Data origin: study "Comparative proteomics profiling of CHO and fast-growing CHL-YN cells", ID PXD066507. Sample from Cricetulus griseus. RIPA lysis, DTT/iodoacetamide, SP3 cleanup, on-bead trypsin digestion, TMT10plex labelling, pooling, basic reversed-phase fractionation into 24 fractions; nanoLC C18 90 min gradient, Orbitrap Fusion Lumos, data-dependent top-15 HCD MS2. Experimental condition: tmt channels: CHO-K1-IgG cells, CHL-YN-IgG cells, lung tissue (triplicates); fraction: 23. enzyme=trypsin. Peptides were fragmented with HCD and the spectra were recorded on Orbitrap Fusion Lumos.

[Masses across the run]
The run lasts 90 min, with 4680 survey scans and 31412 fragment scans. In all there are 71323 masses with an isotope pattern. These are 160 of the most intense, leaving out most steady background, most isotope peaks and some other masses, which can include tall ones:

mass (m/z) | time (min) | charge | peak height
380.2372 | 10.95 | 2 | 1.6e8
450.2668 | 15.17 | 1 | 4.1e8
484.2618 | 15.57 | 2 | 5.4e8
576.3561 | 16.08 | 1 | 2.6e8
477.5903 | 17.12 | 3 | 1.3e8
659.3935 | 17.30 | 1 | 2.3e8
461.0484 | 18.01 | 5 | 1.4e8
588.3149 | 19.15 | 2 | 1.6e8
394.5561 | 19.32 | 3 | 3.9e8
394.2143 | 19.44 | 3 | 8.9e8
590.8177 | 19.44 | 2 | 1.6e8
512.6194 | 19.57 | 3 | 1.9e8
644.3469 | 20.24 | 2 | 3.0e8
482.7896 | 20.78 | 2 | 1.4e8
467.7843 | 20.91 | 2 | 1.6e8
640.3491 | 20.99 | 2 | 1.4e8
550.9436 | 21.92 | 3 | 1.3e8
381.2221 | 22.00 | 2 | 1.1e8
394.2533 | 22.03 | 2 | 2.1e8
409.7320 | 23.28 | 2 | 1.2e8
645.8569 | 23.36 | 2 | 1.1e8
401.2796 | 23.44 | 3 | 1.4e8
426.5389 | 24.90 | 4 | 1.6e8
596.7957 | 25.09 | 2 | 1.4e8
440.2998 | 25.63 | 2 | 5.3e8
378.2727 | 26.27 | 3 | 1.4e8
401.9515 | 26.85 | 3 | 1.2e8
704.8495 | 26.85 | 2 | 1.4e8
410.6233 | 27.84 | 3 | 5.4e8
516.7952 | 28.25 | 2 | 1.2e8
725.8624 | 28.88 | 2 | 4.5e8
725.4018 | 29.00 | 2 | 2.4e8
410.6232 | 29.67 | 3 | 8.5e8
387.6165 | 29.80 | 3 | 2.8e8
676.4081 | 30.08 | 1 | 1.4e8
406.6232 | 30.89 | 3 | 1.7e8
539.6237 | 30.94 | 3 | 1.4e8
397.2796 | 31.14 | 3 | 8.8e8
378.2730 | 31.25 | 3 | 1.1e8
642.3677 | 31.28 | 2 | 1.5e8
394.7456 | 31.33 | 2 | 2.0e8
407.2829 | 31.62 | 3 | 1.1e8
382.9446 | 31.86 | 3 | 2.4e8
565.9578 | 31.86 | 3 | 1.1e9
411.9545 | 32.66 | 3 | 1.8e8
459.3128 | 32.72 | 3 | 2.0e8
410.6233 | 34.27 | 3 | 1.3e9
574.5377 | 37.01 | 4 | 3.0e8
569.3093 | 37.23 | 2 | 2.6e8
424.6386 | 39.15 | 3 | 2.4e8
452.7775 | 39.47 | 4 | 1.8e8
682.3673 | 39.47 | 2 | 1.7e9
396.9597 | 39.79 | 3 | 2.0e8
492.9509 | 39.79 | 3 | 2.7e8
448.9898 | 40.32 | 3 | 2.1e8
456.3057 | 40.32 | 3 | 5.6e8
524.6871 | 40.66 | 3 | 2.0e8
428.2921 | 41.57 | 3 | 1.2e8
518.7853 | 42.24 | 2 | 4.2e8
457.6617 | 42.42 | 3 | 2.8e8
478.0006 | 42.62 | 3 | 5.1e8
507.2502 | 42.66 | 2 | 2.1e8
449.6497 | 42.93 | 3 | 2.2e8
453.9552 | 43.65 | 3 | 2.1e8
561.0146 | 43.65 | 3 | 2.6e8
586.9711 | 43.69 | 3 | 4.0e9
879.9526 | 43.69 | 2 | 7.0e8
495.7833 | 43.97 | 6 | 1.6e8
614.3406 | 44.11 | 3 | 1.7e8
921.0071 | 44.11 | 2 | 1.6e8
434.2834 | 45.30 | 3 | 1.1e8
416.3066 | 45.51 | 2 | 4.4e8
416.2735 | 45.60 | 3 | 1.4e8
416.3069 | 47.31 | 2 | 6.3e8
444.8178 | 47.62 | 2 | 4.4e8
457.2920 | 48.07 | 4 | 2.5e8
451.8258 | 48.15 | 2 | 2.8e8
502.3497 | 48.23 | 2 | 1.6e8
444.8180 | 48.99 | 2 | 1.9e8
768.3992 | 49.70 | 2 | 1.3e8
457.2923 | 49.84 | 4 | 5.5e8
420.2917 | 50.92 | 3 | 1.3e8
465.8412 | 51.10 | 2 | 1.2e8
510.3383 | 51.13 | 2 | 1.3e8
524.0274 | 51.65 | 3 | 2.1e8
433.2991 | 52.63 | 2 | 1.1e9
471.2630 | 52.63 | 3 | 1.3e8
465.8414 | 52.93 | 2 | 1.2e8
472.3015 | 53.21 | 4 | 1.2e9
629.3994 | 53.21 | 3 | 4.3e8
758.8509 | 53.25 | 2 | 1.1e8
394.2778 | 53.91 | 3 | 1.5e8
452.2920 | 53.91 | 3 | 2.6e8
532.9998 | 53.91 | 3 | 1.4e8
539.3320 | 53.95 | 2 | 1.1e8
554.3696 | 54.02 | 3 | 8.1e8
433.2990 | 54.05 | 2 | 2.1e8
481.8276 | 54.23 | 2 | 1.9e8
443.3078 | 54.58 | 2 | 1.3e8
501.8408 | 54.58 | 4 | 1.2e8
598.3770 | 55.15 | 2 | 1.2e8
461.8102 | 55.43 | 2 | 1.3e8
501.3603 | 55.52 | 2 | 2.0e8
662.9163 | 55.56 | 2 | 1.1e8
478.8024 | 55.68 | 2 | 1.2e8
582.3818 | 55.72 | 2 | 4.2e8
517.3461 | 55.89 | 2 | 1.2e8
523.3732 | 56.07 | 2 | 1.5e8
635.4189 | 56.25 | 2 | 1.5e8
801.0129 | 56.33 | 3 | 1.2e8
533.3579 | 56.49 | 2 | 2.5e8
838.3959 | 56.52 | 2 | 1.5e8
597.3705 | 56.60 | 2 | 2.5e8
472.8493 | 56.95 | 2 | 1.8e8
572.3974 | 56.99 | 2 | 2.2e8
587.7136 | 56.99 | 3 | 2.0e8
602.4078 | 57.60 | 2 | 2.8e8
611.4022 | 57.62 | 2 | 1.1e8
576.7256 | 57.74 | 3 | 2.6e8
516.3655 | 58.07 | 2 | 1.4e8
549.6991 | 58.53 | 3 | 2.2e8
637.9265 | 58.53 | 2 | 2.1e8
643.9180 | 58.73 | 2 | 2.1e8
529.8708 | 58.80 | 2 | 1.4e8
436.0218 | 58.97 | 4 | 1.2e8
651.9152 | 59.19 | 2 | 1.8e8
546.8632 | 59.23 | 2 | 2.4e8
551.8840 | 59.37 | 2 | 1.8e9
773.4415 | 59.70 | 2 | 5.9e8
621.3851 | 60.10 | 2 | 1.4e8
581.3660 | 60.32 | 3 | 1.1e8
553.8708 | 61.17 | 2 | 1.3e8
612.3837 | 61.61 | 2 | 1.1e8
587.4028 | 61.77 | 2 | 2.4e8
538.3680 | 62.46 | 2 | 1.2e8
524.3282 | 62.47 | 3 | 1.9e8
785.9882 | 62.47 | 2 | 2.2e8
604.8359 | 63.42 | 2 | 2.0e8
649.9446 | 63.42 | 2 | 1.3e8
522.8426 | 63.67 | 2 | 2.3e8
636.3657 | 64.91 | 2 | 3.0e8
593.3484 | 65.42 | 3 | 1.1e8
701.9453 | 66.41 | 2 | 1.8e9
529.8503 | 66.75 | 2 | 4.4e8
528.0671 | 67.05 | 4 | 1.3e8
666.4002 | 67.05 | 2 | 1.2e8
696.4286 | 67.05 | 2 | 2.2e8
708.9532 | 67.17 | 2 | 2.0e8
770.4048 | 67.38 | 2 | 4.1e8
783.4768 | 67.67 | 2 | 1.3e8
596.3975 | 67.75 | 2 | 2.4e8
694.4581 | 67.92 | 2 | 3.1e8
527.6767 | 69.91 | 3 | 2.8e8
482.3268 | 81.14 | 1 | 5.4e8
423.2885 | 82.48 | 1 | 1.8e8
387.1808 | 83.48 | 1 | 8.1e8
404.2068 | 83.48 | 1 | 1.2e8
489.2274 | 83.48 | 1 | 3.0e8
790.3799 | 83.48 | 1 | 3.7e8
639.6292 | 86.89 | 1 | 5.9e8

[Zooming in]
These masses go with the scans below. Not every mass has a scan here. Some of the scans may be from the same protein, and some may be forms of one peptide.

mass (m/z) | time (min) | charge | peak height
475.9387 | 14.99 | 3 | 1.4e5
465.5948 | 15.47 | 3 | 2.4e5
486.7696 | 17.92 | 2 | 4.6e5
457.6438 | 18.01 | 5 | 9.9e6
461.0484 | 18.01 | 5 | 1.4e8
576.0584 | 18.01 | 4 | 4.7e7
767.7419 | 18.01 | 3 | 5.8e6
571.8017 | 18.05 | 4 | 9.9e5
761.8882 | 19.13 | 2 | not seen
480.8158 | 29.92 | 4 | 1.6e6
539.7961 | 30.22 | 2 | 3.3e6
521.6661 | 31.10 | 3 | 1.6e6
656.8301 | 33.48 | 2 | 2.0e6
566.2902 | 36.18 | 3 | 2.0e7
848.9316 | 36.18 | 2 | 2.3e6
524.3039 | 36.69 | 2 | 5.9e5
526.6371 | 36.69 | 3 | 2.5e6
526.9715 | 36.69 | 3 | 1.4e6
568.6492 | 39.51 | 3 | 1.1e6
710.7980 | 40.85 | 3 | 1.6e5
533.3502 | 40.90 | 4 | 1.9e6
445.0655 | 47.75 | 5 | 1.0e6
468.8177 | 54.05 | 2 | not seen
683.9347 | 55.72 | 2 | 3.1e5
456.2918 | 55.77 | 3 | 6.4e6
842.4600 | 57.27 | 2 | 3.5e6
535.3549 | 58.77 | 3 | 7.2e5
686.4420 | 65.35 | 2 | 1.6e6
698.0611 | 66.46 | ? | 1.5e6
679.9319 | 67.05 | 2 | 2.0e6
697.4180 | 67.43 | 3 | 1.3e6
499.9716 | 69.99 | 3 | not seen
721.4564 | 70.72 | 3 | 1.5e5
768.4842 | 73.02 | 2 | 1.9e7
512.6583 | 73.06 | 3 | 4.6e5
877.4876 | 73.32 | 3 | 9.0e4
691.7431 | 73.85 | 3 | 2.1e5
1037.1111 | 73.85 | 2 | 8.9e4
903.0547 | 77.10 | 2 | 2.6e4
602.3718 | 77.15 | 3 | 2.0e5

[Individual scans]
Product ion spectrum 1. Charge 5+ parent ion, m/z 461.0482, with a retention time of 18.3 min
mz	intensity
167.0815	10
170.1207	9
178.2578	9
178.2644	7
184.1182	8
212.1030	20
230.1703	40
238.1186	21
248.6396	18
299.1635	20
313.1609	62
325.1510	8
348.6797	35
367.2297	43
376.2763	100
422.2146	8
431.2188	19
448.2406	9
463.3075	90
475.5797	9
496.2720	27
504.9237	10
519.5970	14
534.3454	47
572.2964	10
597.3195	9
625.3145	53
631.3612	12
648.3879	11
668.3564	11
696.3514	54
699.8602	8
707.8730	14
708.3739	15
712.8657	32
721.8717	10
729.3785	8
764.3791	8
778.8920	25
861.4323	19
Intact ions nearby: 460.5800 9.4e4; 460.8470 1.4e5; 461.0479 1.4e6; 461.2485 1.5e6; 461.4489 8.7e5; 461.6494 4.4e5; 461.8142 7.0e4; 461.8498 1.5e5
ID: (+229.16)-HEEAPGHRPTTNPNASK(+229.16)
Estimated probability: 99%
Assignments: b1^2 (184.12) | internal-NP (212.10) | whole tag (230.17) | b2^2 (248.64) | b3^2 (313.16) | b4^2 (348.68) | b1 (367.23) | y1 (376.28) | internal-PGHR (448.24) | y2 (463.31) | b2 (496.27) | b12^3 (519.60) | y3 (534.35) | b8^2 (572.30) | a3 (597.32) | b3 (625.31) | y4-NH3 (631.36) | y4 (648.39) | a4 (668.36) | b4 (696.35) | b11-H2O^2 (712.87) | b11^2 (721.87) | b12^2 (778.89)

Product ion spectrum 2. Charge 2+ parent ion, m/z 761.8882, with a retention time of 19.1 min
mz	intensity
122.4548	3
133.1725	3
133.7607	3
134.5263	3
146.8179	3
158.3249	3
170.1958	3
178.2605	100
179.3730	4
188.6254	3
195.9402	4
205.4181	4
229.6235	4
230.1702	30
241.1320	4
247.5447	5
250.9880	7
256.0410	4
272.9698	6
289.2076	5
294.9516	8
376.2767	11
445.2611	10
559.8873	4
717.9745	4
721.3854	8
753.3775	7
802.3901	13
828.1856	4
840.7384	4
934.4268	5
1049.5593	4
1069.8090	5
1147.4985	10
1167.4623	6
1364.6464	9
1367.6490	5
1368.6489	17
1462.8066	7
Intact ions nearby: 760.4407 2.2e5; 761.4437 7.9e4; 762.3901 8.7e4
ID: (+229.16)-SQQNDC(+57.02)ANK(+229.16)
Estimated probability: 90%
Assignments: whole tag (230.17) | a1 (289.21) | y1 (376.28) | b2 (445.26) | y4 (721.39) | p-NH3^2 (753.38) | b5 (802.39) | b8 (1147.50)

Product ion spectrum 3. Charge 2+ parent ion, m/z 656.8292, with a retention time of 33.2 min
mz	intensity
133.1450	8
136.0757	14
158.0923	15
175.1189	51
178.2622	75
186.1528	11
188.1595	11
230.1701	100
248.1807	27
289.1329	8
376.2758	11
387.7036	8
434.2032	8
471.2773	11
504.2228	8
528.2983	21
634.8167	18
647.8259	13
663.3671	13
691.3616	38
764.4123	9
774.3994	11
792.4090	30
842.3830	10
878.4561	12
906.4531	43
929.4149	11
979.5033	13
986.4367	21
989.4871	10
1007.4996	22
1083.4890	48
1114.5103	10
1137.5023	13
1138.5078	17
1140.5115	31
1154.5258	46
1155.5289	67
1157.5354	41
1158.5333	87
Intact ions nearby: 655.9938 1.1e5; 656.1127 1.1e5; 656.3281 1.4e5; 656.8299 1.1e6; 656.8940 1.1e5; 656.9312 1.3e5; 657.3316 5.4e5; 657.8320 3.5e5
ID: (+229.16)-PGSGYTNTMR
Estimated probability: 99%
Assignments: Y immonium (136.08) | y1-NH3 (158.09) | y1 (175.12) | whole tag (230.17) | y2-NH3 (289.13) | b3 (471.28) | y4-NH3 (504.22) | b4 (528.30) | p-H2O^2 (647.83) | a5 (663.37) | b5 (691.36) | a6 (764.41) | b6-H2O (774.40) | b6 (792.41) | y7 (842.38) | a7 (878.46) | b7 (906.45) | y8 (929.41) | a8 (979.50) | y9 (986.44) | b8-H2O (989.49) | b8 (1007.50)

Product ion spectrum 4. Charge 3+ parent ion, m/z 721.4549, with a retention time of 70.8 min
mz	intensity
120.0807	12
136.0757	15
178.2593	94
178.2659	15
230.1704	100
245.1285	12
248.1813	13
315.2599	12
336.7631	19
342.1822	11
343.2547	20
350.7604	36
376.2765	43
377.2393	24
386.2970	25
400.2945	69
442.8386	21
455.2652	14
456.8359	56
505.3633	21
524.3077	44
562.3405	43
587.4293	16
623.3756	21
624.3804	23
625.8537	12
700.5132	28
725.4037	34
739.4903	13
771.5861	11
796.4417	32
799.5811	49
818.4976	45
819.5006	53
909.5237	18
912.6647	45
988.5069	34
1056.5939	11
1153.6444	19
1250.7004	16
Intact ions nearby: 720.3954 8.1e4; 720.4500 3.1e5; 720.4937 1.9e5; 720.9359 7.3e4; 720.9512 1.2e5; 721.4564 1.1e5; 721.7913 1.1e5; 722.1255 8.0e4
ID: (+229.16)-K(+229.16)IVIPPFLAYGEK(+229.16)
Estimated probability: 99%
Assignments: F immonium (120.08) | Y immonium (136.08) | whole tag (230.17) | internal-PF (245.13) | internal-PPF (342.18) | b2^2 (350.76) | y1 (376.28) | b3^2 (400.29) | y6^2 (455.27) | b4^2 (456.84) | b5^2 (505.36) | y3 (562.34) | b1 (587.43) | y9^2 (625.85) | b2 (700.51) | y4 (725.40) | a3 (771.59) | y5 (796.44) | b3 (799.58) | y6 (909.52) | b4 (912.66) | y7 (1056.59) | y8 (1153.64) | y9 (1250.70)

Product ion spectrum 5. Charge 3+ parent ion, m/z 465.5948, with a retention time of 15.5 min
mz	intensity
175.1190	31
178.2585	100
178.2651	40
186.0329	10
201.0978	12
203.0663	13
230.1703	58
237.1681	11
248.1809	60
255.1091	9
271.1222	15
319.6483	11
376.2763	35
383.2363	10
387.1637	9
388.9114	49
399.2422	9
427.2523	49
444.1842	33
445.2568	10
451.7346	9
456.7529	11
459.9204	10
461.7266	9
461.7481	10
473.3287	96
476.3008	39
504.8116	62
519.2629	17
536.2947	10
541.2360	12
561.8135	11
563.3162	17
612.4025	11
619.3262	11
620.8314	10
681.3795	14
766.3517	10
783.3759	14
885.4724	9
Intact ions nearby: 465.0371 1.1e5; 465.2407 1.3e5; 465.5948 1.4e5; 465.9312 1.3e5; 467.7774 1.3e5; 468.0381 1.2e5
ID: DDRGPPQRPK(+229.16)
Estimated probability: 98%
Assignments: a2 (203.07) | whole tag (230.17) | y2^2 (237.17) | b5^2 (271.12) | b6^2 (319.65) | y1 (376.28) | b3 (387.16) | y8^3 (388.91) | y9^3 (427.25) | b4 (444.18) | p-NH3^3 (459.92) | b8^2 (461.73) | y2 (473.33) | y6^2 (476.30) | y7^2 (504.81) | b5 (541.24) | y3-NH3 (612.40) | b7 (766.35)

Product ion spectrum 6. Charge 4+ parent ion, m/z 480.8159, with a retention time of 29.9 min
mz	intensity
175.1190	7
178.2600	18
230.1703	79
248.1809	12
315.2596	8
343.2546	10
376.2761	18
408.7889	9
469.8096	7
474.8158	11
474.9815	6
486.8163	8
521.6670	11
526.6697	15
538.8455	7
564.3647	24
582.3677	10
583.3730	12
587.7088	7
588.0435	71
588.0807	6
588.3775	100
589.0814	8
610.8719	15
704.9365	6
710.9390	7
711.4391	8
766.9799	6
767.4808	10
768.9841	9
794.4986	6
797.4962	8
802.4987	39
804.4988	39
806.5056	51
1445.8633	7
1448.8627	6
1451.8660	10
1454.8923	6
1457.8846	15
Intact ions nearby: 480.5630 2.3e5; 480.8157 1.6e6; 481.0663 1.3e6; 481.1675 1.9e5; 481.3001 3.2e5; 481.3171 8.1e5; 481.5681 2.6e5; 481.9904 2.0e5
ID: (+229.16)-LK(+229.16)GSQGTGK(+229.16)K(+229.16)
Estimated probability: 90%
Assignments: whole tag (230.17) | a1 (315.26) | b1 (343.25) | y1 (376.28) | y5^2 (474.82) | b5^2 (486.82) | y9^3 (526.67) | y6^2 (538.85) | y7^2 (582.37) | y8^2 (610.87)

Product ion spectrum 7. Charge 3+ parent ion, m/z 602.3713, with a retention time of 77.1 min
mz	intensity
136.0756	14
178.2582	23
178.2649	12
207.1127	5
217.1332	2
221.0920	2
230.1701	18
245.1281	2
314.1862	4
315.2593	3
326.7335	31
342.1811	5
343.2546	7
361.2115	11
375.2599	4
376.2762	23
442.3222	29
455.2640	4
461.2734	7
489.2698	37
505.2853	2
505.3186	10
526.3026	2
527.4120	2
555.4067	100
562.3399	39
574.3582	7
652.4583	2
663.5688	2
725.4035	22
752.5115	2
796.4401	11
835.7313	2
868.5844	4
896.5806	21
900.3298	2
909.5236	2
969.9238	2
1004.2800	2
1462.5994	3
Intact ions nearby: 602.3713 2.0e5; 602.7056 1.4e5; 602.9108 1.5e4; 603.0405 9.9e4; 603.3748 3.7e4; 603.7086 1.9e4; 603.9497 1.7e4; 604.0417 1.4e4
Against scan 4, the neutral mass is about 357.25 Da lighter. Recurring here: that scan's y1, y3, y4, y5, y6 and y6^2. Moved by the same mass: scan 4's b2 to 343.25 (b1 here), b3 to 442.32 (b2 here), b4 to 555.41 (b3 here).
ID: (+229.16)-IVIPPFLAYGEK(+229.16)
Estimated probability: 99%
Assignments: Y immonium (136.08) | internal-PF-CO (217.13) | internal-YG (221.09) | whole tag (230.17) | internal-PF (245.13) | a1 (315.26) | internal-PPF (342.18) | b1 (343.25) | y1 (376.28) | b2 (442.32) | y6^2 (455.26) | y2 (505.32) | internal-PPFLA (526.30) | a3 (527.41) | b3 (555.41) | y3 (562.34) | b4 (652.46) | y4 (725.40) | y5 (796.44) | a6 (868.58) | b6 (896.58) | y6 (909.52)

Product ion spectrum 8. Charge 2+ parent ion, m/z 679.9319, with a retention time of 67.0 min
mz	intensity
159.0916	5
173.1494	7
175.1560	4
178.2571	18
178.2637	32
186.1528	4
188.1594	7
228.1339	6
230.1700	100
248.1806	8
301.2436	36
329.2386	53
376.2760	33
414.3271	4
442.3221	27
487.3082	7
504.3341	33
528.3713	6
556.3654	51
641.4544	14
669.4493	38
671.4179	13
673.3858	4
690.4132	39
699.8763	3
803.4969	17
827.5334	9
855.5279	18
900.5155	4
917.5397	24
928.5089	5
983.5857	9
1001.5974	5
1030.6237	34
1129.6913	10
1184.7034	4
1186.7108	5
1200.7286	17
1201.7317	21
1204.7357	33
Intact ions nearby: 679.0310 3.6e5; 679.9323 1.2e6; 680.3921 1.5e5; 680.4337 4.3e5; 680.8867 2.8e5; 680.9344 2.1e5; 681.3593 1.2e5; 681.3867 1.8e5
ID: (+229.16)-VLNLWQK(+229.16)
Estimated probability: 99%
Assignments: W immonium (159.09) | internal-LN (228.13) | whole tag (230.17) | a1 (301.24) | b1 (329.24) | y1 (376.28) | a2 (414.33) | b2 (442.32) | y2-NH3 (487.31) | y2 (504.33) | a3 (528.37) | b3 (556.37) | a4 (641.45) | b4 (669.45) | p-NH3^2 (671.42) | y3-NH3 (673.39) | y3 (690.41) | y4 (803.50) | a5 (827.53) | b5 (855.53) | y5-NH3 (900.52) | y5 (917.54) | b6 (983.59) | y6 (1030.62)

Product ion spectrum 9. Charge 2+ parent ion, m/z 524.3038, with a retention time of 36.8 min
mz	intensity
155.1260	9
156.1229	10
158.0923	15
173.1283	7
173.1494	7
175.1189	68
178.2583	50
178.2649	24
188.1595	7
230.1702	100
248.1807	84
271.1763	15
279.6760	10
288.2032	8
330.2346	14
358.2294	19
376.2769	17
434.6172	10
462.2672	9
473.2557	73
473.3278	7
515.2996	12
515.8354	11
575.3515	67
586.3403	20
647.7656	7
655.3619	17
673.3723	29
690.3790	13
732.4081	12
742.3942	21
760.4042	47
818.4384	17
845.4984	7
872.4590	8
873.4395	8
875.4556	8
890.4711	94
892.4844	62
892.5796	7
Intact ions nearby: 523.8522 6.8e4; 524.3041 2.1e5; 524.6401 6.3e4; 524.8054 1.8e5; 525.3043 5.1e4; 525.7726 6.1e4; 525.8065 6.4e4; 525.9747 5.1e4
ID: (+229.16)-QDISSLR
Estimated probability: 50%
Could also be: (+229.16)-QDLSSLR, 50%
I/L variants: identical fragment masses.
Assignments (best match): y1-NH3 (158.09) | y1 (175.12) | whole tag (230.17) | y2-NH3 (271.18) | y2 (288.20) | a1 (330.23) | b1 (358.23) | y4 (462.27) | b2 (473.26) | p-H2O^2 (515.30) | y5 (575.35) | b3 (586.34) | b4-H2O (655.36) | b4 (673.37) | y6 (690.38) | a5 (732.41) | b5-H2O (742.39) | b5 (760.40)

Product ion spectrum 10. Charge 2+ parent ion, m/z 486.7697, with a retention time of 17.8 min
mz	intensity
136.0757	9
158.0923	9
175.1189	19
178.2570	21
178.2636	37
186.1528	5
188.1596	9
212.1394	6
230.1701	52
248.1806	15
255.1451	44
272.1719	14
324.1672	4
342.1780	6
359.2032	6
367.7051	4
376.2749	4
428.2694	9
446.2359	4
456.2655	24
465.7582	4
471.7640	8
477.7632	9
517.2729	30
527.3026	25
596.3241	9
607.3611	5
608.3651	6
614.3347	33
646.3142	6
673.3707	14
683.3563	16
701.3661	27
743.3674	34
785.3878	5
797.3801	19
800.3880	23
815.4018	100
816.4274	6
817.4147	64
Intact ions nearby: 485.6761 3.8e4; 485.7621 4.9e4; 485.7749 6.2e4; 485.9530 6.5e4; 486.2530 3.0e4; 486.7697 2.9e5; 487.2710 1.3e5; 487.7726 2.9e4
ID: (+229.16)-PEASSPR
Estimated probability: 99%
Assignments: y1-NH3 (158.09) | y1 (175.12) | whole tag (230.17) | y2-NH3 (255.15) | y2 (272.17) | y3-NH3 (342.18) | y3 (359.20) | a2 (428.27) | y4 (446.24) | b2 (456.27) | p-H2O^2 (477.76) | y5 (517.27) | b3 (527.30) | b4-H2O (596.32) | b4 (614.33) | y6 (646.31) | a5 (673.37) | b5-H2O (683.36) | b5 (701.37)

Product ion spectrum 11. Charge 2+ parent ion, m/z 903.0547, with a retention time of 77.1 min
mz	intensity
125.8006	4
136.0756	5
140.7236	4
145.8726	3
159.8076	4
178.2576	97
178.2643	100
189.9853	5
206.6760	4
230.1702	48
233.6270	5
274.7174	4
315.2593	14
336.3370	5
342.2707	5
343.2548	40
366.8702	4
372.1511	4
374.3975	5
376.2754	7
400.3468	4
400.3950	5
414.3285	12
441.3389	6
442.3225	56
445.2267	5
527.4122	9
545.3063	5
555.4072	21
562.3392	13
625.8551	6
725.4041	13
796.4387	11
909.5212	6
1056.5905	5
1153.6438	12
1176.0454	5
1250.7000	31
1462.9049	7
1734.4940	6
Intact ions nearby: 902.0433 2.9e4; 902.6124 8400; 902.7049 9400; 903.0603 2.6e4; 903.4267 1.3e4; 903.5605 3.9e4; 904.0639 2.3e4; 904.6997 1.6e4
The same neutral mass as scan 7, at another charge and at about the same time. The peaks in common include scan 7's b1, b2, b3, y1, y3, y4, y5 and y6.
ID: (+229.16)-IVIPPFLAYGEK(+229.16)
Estimated probability: 99%
Assignments: Y immonium (136.08) | whole tag (230.17) | a1 (315.26) | b1 (343.25) | y1 (376.28) | a2 (414.33) | b2 (442.32) | a3 (527.41) | b3 (555.41) | y3 (562.34) | y9^2 (625.86) | y4 (725.40) | y5 (796.44) | y6 (909.52) | y7 (1056.59) | y8 (1153.64) | y9 (1250.70)

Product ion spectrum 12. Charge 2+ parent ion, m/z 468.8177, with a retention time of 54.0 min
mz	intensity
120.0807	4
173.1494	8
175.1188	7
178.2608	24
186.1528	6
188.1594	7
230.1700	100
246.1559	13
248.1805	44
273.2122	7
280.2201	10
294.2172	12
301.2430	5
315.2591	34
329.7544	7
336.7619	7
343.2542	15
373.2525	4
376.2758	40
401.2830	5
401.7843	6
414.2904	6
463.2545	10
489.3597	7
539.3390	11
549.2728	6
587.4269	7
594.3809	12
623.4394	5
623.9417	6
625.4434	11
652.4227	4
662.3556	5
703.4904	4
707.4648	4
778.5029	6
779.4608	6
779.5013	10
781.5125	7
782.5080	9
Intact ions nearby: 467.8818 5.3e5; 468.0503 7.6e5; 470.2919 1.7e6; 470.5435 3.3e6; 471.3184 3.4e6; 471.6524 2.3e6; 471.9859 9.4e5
ID: unassigned

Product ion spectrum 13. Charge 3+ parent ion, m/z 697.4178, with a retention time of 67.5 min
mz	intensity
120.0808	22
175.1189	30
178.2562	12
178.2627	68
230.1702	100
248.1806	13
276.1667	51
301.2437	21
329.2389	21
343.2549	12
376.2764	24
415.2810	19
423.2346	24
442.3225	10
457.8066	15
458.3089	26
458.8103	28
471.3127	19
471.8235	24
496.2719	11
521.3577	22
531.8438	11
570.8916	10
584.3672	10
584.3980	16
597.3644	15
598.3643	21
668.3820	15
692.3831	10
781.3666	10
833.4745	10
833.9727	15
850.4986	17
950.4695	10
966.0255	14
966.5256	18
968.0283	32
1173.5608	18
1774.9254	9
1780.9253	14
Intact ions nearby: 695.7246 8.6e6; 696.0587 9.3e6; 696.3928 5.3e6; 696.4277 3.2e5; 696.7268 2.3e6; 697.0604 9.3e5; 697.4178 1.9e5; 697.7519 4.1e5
ID: (+229.16)-IK(+229.16)ELVVNQLGFDTR
Estimated probability: 99%
Assignments: F immonium (120.08) | y1 (175.12) | whole tag (230.17) | y2 (276.17) | b1 (343.25) | b3^2 (415.28) | b4^2 (471.82) | b5^2 (521.36) | b6^2 (570.89) | y8 (950.47)

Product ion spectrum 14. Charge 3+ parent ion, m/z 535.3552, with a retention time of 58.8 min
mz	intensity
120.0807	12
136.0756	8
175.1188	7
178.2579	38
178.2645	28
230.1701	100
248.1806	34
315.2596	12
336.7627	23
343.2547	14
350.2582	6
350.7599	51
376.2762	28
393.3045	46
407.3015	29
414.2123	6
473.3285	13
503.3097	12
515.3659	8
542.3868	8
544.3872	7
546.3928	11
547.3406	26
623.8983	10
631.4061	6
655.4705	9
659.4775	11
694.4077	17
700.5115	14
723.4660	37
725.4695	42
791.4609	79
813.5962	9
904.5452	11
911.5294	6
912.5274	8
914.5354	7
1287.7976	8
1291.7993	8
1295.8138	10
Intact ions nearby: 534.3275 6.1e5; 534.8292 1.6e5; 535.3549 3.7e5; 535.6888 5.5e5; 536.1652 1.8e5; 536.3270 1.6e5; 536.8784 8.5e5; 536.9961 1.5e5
ID: (+229.16)-LK(+229.16)IPFGNK(+229.16)
Estimated probability: 99%
Assignments: F immonium (120.08) | whole tag (230.17) | a1 (315.26) | b1 (343.25) | b2^2 (350.76) | y1 (376.28) | b3^2 (407.30) | y3 (547.34) | y7^2 (631.41) | y4 (694.41) | b2 (700.51) | y5 (791.46) | b3 (813.60) | y6 (904.55)

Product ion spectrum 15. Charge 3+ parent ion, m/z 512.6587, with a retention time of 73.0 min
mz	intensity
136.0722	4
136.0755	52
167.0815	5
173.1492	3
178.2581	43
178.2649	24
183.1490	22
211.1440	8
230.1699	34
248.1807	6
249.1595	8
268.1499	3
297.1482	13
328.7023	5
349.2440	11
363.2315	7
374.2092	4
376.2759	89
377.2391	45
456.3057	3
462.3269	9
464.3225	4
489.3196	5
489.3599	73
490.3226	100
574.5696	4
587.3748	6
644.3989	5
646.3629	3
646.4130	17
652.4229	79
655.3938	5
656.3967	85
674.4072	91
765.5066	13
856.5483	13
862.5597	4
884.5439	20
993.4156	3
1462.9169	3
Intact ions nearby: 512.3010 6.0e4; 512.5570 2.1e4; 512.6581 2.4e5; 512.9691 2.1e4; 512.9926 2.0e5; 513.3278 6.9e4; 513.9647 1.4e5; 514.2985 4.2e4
ID: (+229.16)-FLPSPLYLK(+229.16)
Estimated probability: 99%
Assignments: Y immonium (136.08) | internal-LP-CO (183.15) | internal-LP (211.14) | whole tag (230.17) | a1 (349.24) | internal-PLY (374.21) | y1 (376.28) | b1 (377.24) | a2 (462.33) | y2 (489.36) | b2 (490.32) | b3 (587.37) | a4 (646.41) | y3 (652.42) | b4-H2O (656.40) | b4 (674.41) | y4 (765.51) | a6 (856.55) | y5 (862.56) | b6 (884.54)

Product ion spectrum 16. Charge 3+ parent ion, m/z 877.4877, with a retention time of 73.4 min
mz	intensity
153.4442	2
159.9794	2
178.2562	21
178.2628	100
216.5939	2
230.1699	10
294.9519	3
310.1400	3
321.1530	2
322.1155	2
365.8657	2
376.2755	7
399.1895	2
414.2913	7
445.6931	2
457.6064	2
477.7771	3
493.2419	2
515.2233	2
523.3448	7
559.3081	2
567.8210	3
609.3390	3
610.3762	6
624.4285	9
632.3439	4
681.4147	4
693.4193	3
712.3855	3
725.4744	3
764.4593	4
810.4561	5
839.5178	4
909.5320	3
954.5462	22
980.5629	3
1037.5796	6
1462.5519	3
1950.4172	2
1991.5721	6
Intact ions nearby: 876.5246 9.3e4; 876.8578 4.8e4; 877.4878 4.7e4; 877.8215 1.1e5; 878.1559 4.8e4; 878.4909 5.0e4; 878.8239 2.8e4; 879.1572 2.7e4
ID: (+229.16)-LAPITNDPTEAAAVGAVEASFK(+229.16)
Estimated probability: 99%
Assignments: whole tag (230.17) | y1 (376.28) | internal-PTEA (399.19) | b2 (414.29) | y2 (523.34) | y3 (610.38) | b4 (624.43) | y4 (681.41) | b5 (725.47) | y5 (810.46) | b6 (839.52) | y6 (909.53) | b7 (954.55) | y7 (980.56) | y8 (1037.58)

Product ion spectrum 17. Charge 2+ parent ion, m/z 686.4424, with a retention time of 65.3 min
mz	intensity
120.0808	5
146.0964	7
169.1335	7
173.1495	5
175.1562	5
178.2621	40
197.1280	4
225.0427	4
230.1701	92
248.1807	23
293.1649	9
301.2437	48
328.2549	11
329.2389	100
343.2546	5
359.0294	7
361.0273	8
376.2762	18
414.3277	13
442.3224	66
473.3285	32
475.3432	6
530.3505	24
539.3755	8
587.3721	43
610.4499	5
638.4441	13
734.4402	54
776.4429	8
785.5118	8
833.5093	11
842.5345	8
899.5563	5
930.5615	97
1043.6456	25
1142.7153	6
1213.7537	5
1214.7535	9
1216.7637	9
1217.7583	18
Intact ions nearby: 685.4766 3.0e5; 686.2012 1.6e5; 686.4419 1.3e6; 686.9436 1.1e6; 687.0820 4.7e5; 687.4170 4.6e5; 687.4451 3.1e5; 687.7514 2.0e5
ID: (+229.16)-VLPVFGGPK(+229.16)
Estimated probability: 99%
Assignments: F immonium (120.08) | internal-PV-CO (169.13) | internal-PV (197.13) | whole tag (230.17) | a1 (301.24) | b1 (329.24) | y1 (376.28) | a2 (414.33) | b2 (442.32) | y2 (473.33) | y3 (530.35) | b3 (539.38) | y4 (587.37) | a4 (610.45) | b4 (638.44) | y5 (734.44) | b5 (785.51) | y6 (833.51) | b6 (842.53) | b7 (899.56) | y7 (930.56) | y8 (1043.65)

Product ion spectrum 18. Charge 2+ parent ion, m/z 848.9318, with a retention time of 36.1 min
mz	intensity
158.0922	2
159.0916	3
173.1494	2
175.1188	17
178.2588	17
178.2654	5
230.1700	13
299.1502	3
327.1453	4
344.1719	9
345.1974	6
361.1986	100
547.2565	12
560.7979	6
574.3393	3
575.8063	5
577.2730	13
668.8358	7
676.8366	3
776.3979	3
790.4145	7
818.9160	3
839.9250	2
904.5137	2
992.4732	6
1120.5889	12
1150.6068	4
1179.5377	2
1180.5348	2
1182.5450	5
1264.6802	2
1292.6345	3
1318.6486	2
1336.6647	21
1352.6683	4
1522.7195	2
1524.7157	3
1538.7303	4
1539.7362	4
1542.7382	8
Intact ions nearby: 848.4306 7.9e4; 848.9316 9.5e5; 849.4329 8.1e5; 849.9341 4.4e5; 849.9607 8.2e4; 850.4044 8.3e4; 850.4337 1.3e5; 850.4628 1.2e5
ID: (+229.16)-DSDK(+229.16)TDTDWR
Estimated probability: 99%
Assignments: y1-NH3 (158.09) | W immonium (159.09) | y1 (175.12) | whole tag (230.17) | y2-NH3 (344.17) | b1 (345.20) | y2 (361.20) | b3 (547.26) | b6^2 (560.80) | internal-DK(+229.16)T (574.34) | y7^2 (575.81) | y4 (577.27) | b8^2 (668.84) | y9^2 (676.84) | p-H2O^2 (839.93) | b4 (904.51) | b6 (1120.59) | y7 (1150.61) | b8-H2O (1318.65) | b8 (1336.66) | y9 (1352.67)

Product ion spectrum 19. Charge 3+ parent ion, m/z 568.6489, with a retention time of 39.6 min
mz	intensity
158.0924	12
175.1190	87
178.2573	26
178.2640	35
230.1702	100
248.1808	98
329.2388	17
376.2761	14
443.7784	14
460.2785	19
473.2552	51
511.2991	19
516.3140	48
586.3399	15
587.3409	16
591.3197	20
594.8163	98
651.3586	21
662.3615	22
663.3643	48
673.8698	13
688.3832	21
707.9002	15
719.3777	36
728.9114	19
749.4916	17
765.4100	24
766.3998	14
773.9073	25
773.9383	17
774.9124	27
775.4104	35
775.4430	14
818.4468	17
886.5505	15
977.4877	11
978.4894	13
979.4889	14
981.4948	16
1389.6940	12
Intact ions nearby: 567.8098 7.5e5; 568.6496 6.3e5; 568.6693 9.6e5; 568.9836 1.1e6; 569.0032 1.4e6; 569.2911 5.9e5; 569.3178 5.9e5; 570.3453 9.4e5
ID: (+229.16)-ENENK(+229.16)DLLDR
Estimated probability: 99%
Assignments: y1-NH3 (158.09) | y1 (175.12) | whole tag (230.17) | b2 (473.26) | y4 (516.31) | b6^2 (594.82) | b7^2 (651.36) | b8^2 (707.90) | b9^2 (765.41)

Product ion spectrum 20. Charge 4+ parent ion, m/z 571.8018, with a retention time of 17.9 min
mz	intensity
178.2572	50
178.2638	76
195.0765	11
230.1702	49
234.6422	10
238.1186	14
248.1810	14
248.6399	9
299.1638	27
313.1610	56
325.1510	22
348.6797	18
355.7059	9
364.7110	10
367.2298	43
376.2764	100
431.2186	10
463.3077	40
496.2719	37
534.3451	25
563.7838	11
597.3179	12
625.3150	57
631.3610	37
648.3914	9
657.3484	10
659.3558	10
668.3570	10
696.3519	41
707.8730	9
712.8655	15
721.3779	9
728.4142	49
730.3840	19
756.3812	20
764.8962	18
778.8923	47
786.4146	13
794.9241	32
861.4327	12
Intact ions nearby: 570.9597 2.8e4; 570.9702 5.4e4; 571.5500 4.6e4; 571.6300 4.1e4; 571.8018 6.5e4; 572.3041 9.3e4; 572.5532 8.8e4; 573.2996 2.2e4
Against scan 1, this peptide measures about 17.03 Da lighter. Shared peaks include that scan's b3, b3^2, b4, b4^2, b12^2, y1, y2 and y3. Shifted by that mass: that scan's y4 to 631.36.
ID: (+229.16)-HEEAPGHRPTTNPN(-17.03)ASK(+229.16)
Estimated probability: 75%
Could also be: other, 25%
Assignments: internal-PN(-17.03) (195.08) | whole tag (230.17) | b2^2 (248.64) | b3^2 (313.16) | b4^2 (348.68) | y5-H2O^2 (355.71) | y5^2 (364.71) | b1 (367.23) | y1 (376.28) | y2 (463.31) | b2 (496.27) | y3 (534.35) | b8-NH3^2 (563.78) | a3 (597.32) | b3 (625.32) | y4 (631.36) | a4 (668.36) | b4 (696.35) | b11-H2O^2 (712.87) | y5 (728.41) | b12^2 (778.89) | y13-NH3^2 (786.41) | y13^2 (794.92)

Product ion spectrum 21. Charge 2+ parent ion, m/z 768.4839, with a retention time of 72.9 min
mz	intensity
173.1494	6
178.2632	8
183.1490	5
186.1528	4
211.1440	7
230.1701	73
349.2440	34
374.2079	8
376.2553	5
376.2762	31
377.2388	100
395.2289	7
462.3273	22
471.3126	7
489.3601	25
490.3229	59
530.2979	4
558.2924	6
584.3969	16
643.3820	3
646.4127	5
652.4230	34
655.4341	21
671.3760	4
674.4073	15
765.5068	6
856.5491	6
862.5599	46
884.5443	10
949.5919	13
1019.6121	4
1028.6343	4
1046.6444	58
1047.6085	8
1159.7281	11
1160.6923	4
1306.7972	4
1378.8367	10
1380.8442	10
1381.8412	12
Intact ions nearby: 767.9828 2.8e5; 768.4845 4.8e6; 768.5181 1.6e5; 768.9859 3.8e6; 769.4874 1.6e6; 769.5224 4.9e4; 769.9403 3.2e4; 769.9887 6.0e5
The same neutral mass as scan 15, in a different charge state and at about the same time. The peaks in common include that scan's b2, b4, b6, y1, y2, y3, y4 and y5.
ID: (+229.16)-FLPSPLYLK(+229.16)
Estimated probability: 99%
Assignments: internal-LP-CO (183.15) | internal-LP (211.14) | whole tag (230.17) | a1 (349.24) | internal-PLY (374.21) | y1 (376.28) | b1 (377.24) | internal-LPSP (395.23) | a2 (462.33) | y2 (489.36) | b2 (490.32) | internal-PSPLY (558.29) | a4 (646.41) | y3 (652.42) | internal-PSPLYL (671.38) | b4 (674.41) | y4 (765.51) | a6 (856.55) | y5 (862.56) | b6 (884.54) | y6 (949.59) | a7 (1019.61) | y7-H2O (1028.63) | y7 (1046.64) | b7 (1047.61) | y8 (1159.73) | b8 (1160.69)

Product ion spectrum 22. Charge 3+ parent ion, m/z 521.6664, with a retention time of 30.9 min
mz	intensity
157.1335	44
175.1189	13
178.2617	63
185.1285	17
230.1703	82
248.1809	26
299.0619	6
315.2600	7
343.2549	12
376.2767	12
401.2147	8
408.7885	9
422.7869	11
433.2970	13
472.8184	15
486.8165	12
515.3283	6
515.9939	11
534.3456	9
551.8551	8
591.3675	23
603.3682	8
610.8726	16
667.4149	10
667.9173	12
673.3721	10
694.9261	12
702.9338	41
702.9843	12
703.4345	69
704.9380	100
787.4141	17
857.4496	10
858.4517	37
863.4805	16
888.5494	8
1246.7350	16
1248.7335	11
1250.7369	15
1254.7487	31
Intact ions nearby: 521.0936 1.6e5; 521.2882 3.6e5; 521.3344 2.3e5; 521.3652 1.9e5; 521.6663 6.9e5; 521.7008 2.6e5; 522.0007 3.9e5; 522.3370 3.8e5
Compared with scan 6, the neutral mass is about 357.26 Da lighter. The peaks in common include that scan's b1, b5^2 and y1.
ID: (+229.16)-LK(+229.16)GSQGTGK(+229.16)
Estimated probability: 99%
Assignments: whole tag (230.17) | a1 (315.26) | b1 (343.25) | y1 (376.28) | b4^2 (422.79) | y2 (433.30) | b5^2 (486.82) | b6^2 (515.33) | p-NH3^3 (515.99) | y3 (534.35) | y4 (591.37) | y8^2 (610.87) | y7 (863.48)

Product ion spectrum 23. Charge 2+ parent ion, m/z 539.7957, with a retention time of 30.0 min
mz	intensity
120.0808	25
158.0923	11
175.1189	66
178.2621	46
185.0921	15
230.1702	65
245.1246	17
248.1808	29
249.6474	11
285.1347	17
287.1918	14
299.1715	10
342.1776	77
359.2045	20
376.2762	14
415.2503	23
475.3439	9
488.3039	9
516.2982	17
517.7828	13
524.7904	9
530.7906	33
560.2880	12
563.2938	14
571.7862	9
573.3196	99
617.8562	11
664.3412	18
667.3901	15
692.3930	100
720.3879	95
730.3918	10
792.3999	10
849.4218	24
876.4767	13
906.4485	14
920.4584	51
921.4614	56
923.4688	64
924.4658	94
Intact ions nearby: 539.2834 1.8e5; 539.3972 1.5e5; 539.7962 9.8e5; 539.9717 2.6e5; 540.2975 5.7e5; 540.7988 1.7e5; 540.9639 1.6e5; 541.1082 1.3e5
ID: (+229.16)-GQTGFPSR
Estimated probability: 99%
Assignments: F immonium (120.08) | y1-NH3 (158.09) | y1 (175.12) | internal-PS (185.09) | whole tag (230.17) | y2-NH3 (245.12) | b1 (287.19) | y3-NH3 (342.18) | y3 (359.20) | b2 (415.25) | a3 (488.30) | b3 (516.30) | p-H2O^2 (530.79) | y5 (563.29) | b4 (573.32) | y6 (664.34) | a5 (692.39) | b5 (720.39) | y7 (792.40)

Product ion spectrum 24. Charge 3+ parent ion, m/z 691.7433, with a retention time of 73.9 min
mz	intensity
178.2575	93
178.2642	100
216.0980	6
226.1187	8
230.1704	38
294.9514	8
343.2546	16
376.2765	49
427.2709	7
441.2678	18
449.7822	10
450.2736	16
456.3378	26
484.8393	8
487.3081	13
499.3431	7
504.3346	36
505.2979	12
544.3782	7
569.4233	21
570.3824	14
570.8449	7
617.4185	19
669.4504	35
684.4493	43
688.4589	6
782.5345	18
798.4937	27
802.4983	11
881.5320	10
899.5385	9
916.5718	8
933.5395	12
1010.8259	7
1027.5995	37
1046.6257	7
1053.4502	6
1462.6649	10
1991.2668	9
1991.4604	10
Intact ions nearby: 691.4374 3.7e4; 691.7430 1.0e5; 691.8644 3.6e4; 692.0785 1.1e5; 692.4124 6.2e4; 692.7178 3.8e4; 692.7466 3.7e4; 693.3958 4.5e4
ID: (+229.16)-LLLDNTQIMNALQK(+229.16)
Estimated probability: 99%
Assignments: internal-NT (216.10) | whole tag (230.17) | b1 (343.25) | y1 (376.28) | b2 (456.34) | y2-NH3 (487.31) | y2 (504.33) | b3 (569.42) | y3 (617.42) | b4 (684.45) | y4 (688.46) | b5 (798.49) | y5 (802.50) | b6-H2O (881.53) | b6 (899.54) | y6 (933.54) | b7 (1027.60) | y7 (1046.63)

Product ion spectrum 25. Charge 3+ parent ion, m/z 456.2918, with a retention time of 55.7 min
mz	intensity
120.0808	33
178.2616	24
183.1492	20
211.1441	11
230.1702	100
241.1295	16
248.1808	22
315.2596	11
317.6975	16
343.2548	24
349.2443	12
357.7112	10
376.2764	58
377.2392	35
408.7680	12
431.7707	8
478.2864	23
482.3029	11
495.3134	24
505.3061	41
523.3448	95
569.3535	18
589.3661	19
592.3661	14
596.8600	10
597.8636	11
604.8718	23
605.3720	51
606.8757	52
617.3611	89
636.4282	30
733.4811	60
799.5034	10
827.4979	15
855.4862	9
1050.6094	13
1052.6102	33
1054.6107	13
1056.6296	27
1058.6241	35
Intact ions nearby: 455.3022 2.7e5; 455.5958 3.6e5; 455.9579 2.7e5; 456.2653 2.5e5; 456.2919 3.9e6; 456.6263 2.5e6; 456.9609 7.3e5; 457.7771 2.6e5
ID: (+229.16)-FTRPLFK(+229.16)
Estimated probability: 99%
Assignments: F immonium (120.08) | internal-PL-CO (183.15) | internal-PL (211.14) | whole tag (230.17) | b3^2 (317.70) | a1 (349.24) | b4-NH3^2 (357.71) | y1 (376.28) | b1 (377.24) | b2 (478.29) | y2 (523.34) | b3-NH3 (617.36) | y3 (636.43) | y4 (733.48) | b5-NH3 (827.50)

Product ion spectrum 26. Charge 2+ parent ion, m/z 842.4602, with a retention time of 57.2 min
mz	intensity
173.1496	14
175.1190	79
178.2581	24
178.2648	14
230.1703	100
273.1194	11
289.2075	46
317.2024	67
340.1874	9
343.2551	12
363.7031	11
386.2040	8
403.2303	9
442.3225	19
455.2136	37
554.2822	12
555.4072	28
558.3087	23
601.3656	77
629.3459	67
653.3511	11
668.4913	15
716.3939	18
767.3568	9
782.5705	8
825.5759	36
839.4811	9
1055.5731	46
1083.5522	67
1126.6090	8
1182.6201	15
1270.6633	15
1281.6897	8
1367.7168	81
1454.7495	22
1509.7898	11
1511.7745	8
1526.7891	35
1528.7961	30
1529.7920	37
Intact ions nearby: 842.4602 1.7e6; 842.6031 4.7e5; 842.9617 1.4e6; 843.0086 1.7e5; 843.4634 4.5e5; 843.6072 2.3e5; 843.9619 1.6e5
ID: (+229.16)-SPSGAPLEDVVIDR
Estimated probability: 99%
Assignments: y1 (175.12) | whole tag (230.17) | y2-NH3 (273.12) | a1 (289.21) | b1 (317.20) | internal-PLE (340.19) | y3-NH3 (386.20) | y3 (403.23) | internal-PLED (455.21) | internal-PLEDV (554.28) | b4 (558.31) | y5 (601.37) | b5 (629.35) | internal-PLEDVV (653.35) | y6 (716.39) | b7 (839.48) | y9 (1055.57) | b9 (1083.55) | y10 (1126.61) | b10 (1182.62) | y12 (1270.66) | b11 (1281.69) | y13 (1367.72) | b13 (1509.79)

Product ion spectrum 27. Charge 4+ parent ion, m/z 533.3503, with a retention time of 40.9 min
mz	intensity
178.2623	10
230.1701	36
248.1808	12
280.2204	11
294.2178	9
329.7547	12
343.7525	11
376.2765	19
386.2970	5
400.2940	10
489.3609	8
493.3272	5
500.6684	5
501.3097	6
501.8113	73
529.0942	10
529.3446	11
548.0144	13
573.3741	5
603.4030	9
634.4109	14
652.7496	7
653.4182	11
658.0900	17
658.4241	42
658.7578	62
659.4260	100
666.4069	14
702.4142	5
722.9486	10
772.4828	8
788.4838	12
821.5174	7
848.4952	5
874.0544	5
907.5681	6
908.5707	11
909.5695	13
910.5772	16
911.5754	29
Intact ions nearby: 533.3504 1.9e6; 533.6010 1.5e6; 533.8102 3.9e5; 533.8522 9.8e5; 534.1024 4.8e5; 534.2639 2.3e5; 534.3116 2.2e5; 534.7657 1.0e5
ID: (+229.16)-K(+229.16)VLGEK(+229.16)GQNIK(+229.16)
Estimated probability: 99%
Assignments: whole tag (230.17) | b1^2 (294.22) | b2^2 (343.75) | y1 (376.28) | b3^2 (400.29) | y2 (489.36) | b5^2 (493.33) | p-NH3^4 (529.09) | p-NH3^4 M+1 (529.34) | b9^3 (548.01) | y6^2 (573.37) | y3 (603.40) | y8^2 (666.41) | y9^2 (722.95) | y10^2 (772.48) | y5 (788.48) | b9^2 (821.52)

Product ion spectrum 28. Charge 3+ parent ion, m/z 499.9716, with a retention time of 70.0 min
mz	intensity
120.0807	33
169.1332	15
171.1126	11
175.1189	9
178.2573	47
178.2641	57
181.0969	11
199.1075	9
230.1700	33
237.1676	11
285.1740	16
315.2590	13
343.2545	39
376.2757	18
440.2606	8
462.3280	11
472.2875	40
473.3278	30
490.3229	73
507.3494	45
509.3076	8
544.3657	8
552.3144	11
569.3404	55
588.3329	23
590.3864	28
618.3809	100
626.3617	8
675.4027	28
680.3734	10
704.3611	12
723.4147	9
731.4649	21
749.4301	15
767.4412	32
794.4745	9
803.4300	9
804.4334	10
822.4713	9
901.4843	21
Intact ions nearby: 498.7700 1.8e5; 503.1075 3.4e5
ID: (+229.16)-LFQLPTPPLSR
Estimated probability: 99%
Assignments: F immonium (120.08) | internal-PT-CO (171.11) | y1 (175.12) | internal-PT-H2O (181.10) | internal-PT (199.11) | whole tag (230.17) | y5^2 (285.17) | a1 (315.26) | b1 (343.25) | a2 (462.33) | y4 (472.29) | b2 (490.32) | y5-NH3 (552.31) | y5 (569.34) | a3 (590.39) | b3 (618.38) | b4 (731.46) | y7-H2O (749.43) | y7 (767.44)

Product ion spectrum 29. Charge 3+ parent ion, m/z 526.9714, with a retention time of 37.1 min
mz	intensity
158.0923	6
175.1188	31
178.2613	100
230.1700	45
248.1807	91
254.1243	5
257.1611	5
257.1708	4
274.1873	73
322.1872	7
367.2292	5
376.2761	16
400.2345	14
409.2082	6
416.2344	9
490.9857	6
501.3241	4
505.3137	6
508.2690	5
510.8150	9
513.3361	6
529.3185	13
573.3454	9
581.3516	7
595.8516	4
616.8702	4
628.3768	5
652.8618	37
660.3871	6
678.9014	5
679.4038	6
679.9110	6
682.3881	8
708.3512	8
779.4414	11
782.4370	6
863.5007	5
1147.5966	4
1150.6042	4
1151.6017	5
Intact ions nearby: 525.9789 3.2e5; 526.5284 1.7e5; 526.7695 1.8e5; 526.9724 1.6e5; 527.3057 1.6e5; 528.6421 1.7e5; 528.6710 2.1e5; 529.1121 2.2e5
ID: (+229.16)-EGINRPPPVDVR as its M+1 isotope
Estimated probability: 99%
Assignments: y1-NH3 (158.09) | y1 (175.12) | whole tag (230.17) | y2-NH3 (257.16) | y2 (274.19) | b5^2 (400.23) | internal-PPVD (409.21) | b2 (416.23) | a3 (501.32) | b3 (529.32) | b10^2 (652.86) | y6 (682.39) | y7 (779.44) | b5-NH3 (782.44)

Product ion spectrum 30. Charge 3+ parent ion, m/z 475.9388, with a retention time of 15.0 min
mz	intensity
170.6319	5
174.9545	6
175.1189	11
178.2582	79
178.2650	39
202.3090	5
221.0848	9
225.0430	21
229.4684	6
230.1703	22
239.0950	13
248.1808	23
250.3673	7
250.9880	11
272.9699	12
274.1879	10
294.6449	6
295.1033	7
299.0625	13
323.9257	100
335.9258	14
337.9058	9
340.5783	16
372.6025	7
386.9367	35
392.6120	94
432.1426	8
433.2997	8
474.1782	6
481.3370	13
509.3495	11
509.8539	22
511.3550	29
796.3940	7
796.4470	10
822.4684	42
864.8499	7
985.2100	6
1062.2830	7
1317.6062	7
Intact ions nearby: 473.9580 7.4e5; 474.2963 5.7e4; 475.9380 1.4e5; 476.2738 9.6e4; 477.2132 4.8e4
ID: no confident match

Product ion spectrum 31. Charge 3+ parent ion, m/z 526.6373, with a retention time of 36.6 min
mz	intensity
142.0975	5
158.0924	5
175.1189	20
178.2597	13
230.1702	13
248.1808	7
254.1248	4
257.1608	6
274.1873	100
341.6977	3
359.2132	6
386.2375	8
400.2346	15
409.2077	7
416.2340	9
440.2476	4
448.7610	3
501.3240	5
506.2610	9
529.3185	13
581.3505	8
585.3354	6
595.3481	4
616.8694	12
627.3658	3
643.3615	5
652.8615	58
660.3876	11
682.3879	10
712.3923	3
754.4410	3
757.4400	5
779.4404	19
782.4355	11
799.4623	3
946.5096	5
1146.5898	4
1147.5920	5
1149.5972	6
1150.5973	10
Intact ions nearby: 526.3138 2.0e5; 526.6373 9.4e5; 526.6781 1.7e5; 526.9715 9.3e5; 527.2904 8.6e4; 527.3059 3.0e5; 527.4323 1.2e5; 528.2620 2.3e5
ID: (+229.16)-EGINRPPPVDVR
Estimated probability: 99%
Assignments: y1-NH3 (158.09) | y1 (175.12) | whole tag (230.17) | y2-NH3 (257.16) | y2 (274.19) | y6^2 (341.70) | b1 (359.21) | b5^2 (400.23) | internal-PPVD (409.21) | b2 (416.23) | b6-NH3^2 (440.25) | b6^2 (448.76) | a3 (501.32) | internal-PPPVD (506.26) | b3 (529.32) | y5 (585.34) | b9^2 (595.35) | b4 (643.36) | b10^2 (652.86) | y6 (682.39) | y7 (779.44) | b5-NH3 (782.44) | b5 (799.46)

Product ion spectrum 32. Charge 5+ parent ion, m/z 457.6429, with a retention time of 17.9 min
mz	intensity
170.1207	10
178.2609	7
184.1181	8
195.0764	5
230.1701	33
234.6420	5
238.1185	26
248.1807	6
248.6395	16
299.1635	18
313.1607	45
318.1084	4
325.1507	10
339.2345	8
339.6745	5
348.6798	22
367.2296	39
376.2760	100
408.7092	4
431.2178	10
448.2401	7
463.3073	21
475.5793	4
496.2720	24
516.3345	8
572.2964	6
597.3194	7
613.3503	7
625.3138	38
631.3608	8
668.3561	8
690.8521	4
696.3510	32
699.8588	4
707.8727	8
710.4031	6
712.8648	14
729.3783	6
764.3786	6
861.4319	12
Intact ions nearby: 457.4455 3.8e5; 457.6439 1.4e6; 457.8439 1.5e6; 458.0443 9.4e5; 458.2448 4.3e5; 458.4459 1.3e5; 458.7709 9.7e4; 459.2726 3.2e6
Relative to scan 1, the neutral mass is about 17.03 Da lighter. Shared peaks include that scan's b2^2, b3, b3^2, b4, b4^2, b8^2, y1 and y2. Shifted by that mass: that scan's y4 to 631.36.
ID: (+229.16)-HEEAPGHRPTTNPN(-17.03)ASK(+229.16)
Estimated probability: 70%
Could also be: other, 30%
Assignments: b1^2 (184.12) | internal-PN(-17.03) (195.08) | whole tag (230.17) | b2^2 (248.64) | b3^2 (313.16) | a1 (339.23) | b4-H2O^2 (339.67) | b4^2 (348.68) | b1 (367.23) | y1 (376.28) | internal-PGHR (448.24) | y2 (463.31) | b2 (496.27) | y3-H2O (516.33) | b8^2 (572.30) | a3 (597.32) | y4-H2O (613.35) | b3 (625.31) | y4 (631.36) | a4 (668.36) | b4 (696.35) | y5-H2O (710.40) | b11-H2O^2 (712.86)

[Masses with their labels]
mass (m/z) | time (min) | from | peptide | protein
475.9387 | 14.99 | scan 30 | unknown | -
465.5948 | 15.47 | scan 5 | DDRGPPQRPK(+229.16) | Eif4b
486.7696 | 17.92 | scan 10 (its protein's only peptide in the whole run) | (+229.16)-PEASSPR | Mgll (rests on one peptide)
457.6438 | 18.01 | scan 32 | (+229.16)-HEEAPGHRPTTNPN(-17.03)ASK(+229.16) (uncertain) | Csrp1, if the peptide is right
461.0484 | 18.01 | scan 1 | (+229.16)-HEEAPGHRPTTNPNASK(+229.16) | Csrp1
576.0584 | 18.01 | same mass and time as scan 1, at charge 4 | (+229.16)-HEEAPGHRPTTNPNASK(+229.16) | Csrp1
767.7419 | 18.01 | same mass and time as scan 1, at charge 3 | (+229.16)-HEEAPGHRPTTNPNASK(+229.16) | Csrp1
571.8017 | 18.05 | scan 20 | (+229.16)-HEEAPGHRPTTNPN(-17.03)ASK(+229.16) (uncertain) | Csrp1, if the peptide is right
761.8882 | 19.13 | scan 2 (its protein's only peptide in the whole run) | (+229.16)-SQQNDC(+57.02)ANK(+229.16) | Mastl (rests on one peptide)
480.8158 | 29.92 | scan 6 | (+229.16)-LK(+229.16)GSQGTGK(+229.16)K(+229.16) | 6-phosphofructokinase (A0A061I9H2)
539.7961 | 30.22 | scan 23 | (+229.16)-GQTGFPSR | Eif4b
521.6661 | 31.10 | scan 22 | (+229.16)-LK(+229.16)GSQGTGK(+229.16) | 6-phosphofructokinase (A0A061I9H2)
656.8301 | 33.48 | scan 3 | (+229.16)-PGSGYTNTMR | Pkm
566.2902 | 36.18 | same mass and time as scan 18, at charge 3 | (+229.16)-DSDK(+229.16)TDTDWR | Eif4b
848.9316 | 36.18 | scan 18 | (+229.16)-DSDK(+229.16)TDTDWR | Eif4b
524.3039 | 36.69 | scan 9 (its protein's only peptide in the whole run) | (+229.16)-QDISSLR (I or L uncertain) | SREBF1 (rests on one peptide)
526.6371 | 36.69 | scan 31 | (+229.16)-EGINRPPPVDVR | Scaf8
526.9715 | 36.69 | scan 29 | (+229.16)-EGINRPPPVDVR as its M+1 isotope | Scaf8
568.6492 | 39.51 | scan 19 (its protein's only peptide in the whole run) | (+229.16)-ENENK(+229.16)DLLDR | Centrosomal protein 135 (A0A8C2MSM8) (rests on one peptide)
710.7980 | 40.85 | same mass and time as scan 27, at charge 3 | (+229.16)-K(+229.16)VLGEK(+229.16)GQNIK(+229.16) | Pkm
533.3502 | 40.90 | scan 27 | (+229.16)-K(+229.16)VLGEK(+229.16)GQNIK(+229.16) | Pkm
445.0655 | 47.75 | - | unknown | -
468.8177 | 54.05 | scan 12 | unknown | -
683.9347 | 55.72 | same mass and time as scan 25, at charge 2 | (+229.16)-FTRPLFK(+229.16) | Lta4h
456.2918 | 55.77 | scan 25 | (+229.16)-FTRPLFK(+229.16) | Lta4h
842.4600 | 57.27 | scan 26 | (+229.16)-SPSGAPLEDVVIDR | Fkbp10
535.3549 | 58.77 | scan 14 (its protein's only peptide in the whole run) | (+229.16)-LK(+229.16)IPFGNK(+229.16) | KDEL motif-containing protein 1 (A0A061IJC9) (rests on one peptide)
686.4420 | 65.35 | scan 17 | (+229.16)-VLPVFGGPK(+229.16) | Scaf8
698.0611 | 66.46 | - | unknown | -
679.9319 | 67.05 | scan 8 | (+229.16)-VLNLWQK(+229.16) | Scaf8
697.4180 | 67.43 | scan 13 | (+229.16)-IK(+229.16)ELVVNQLGFDTR | 6-phosphofructokinase (A0A061I9H2)
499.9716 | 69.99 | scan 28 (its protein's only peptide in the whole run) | (+229.16)-LFQLPTPPLSR | Choline/ethanolaminephosphotransferase 1 (A0A061INC6) (rests on one peptide)
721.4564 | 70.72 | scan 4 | (+229.16)-K(+229.16)IVIPPFLAYGEK(+229.16) | Fkbp10
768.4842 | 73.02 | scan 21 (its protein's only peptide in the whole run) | (+229.16)-FLPSPLYLK(+229.16) | Glutathione S-transferase Mu 4 (G3IKC3) (rests on one peptide)
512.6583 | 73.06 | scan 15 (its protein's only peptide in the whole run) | (+229.16)-FLPSPLYLK(+229.16) | Glutathione S-transferase Mu 4 (G3IKC3) (rests on one peptide)
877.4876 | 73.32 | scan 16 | (+229.16)-LAPITNDPTEAAAVGAVEASFK(+229.16) | Pkm
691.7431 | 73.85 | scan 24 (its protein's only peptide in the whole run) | (+229.16)-LLLDNTQIMNALQK(+229.16) | ORC4 (rests on one peptide)
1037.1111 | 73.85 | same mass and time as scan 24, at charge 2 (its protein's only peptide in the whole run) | (+229.16)-LLLDNTQIMNALQK(+229.16) | ORC4 (rests on one peptide)
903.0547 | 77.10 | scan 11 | (+229.16)-IVIPPFLAYGEK(+229.16) | Fkbp10
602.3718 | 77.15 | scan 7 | (+229.16)-IVIPPFLAYGEK(+229.16) | Fkbp10

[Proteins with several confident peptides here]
- Scans 3, 16 and 27: 3 peptides of Pyruvate kinase (Pkm, A0A9J7K853). These scans cover residues 316-326, 461-482 and 577-586 of its 591 residues.
- Scans 4, 7, 11 and 26: 3 peptides of peptidylprolyl isomerase (Fkbp10, G3HLV1). These scans cover residues 34-47 and 227-239 of its 581 residues.
- Scans 5, 18 and 23: 3 peptides of Eukaryotic translation initiation factor 4B (Eif4b, G3IH96). These scans cover residues 191-200, 324-333 and 543-550 of its 616 residues.
- Scans 6, 13 and 22: 3 peptides of 6-phosphofructokinase (H671_3g9260, A0A061I9H2). These scans cover residues 303-316 and 767-776 of its 859 residues.
- Scans 8, 17, 29 and 31: 3 peptides of SR-related and CTD-associated factor 8 isoform X4 (Scaf8, A0A9J7FGC2). These scans cover residues 113-119, 1024-1035 and 1104-1112 of its 1270 residues.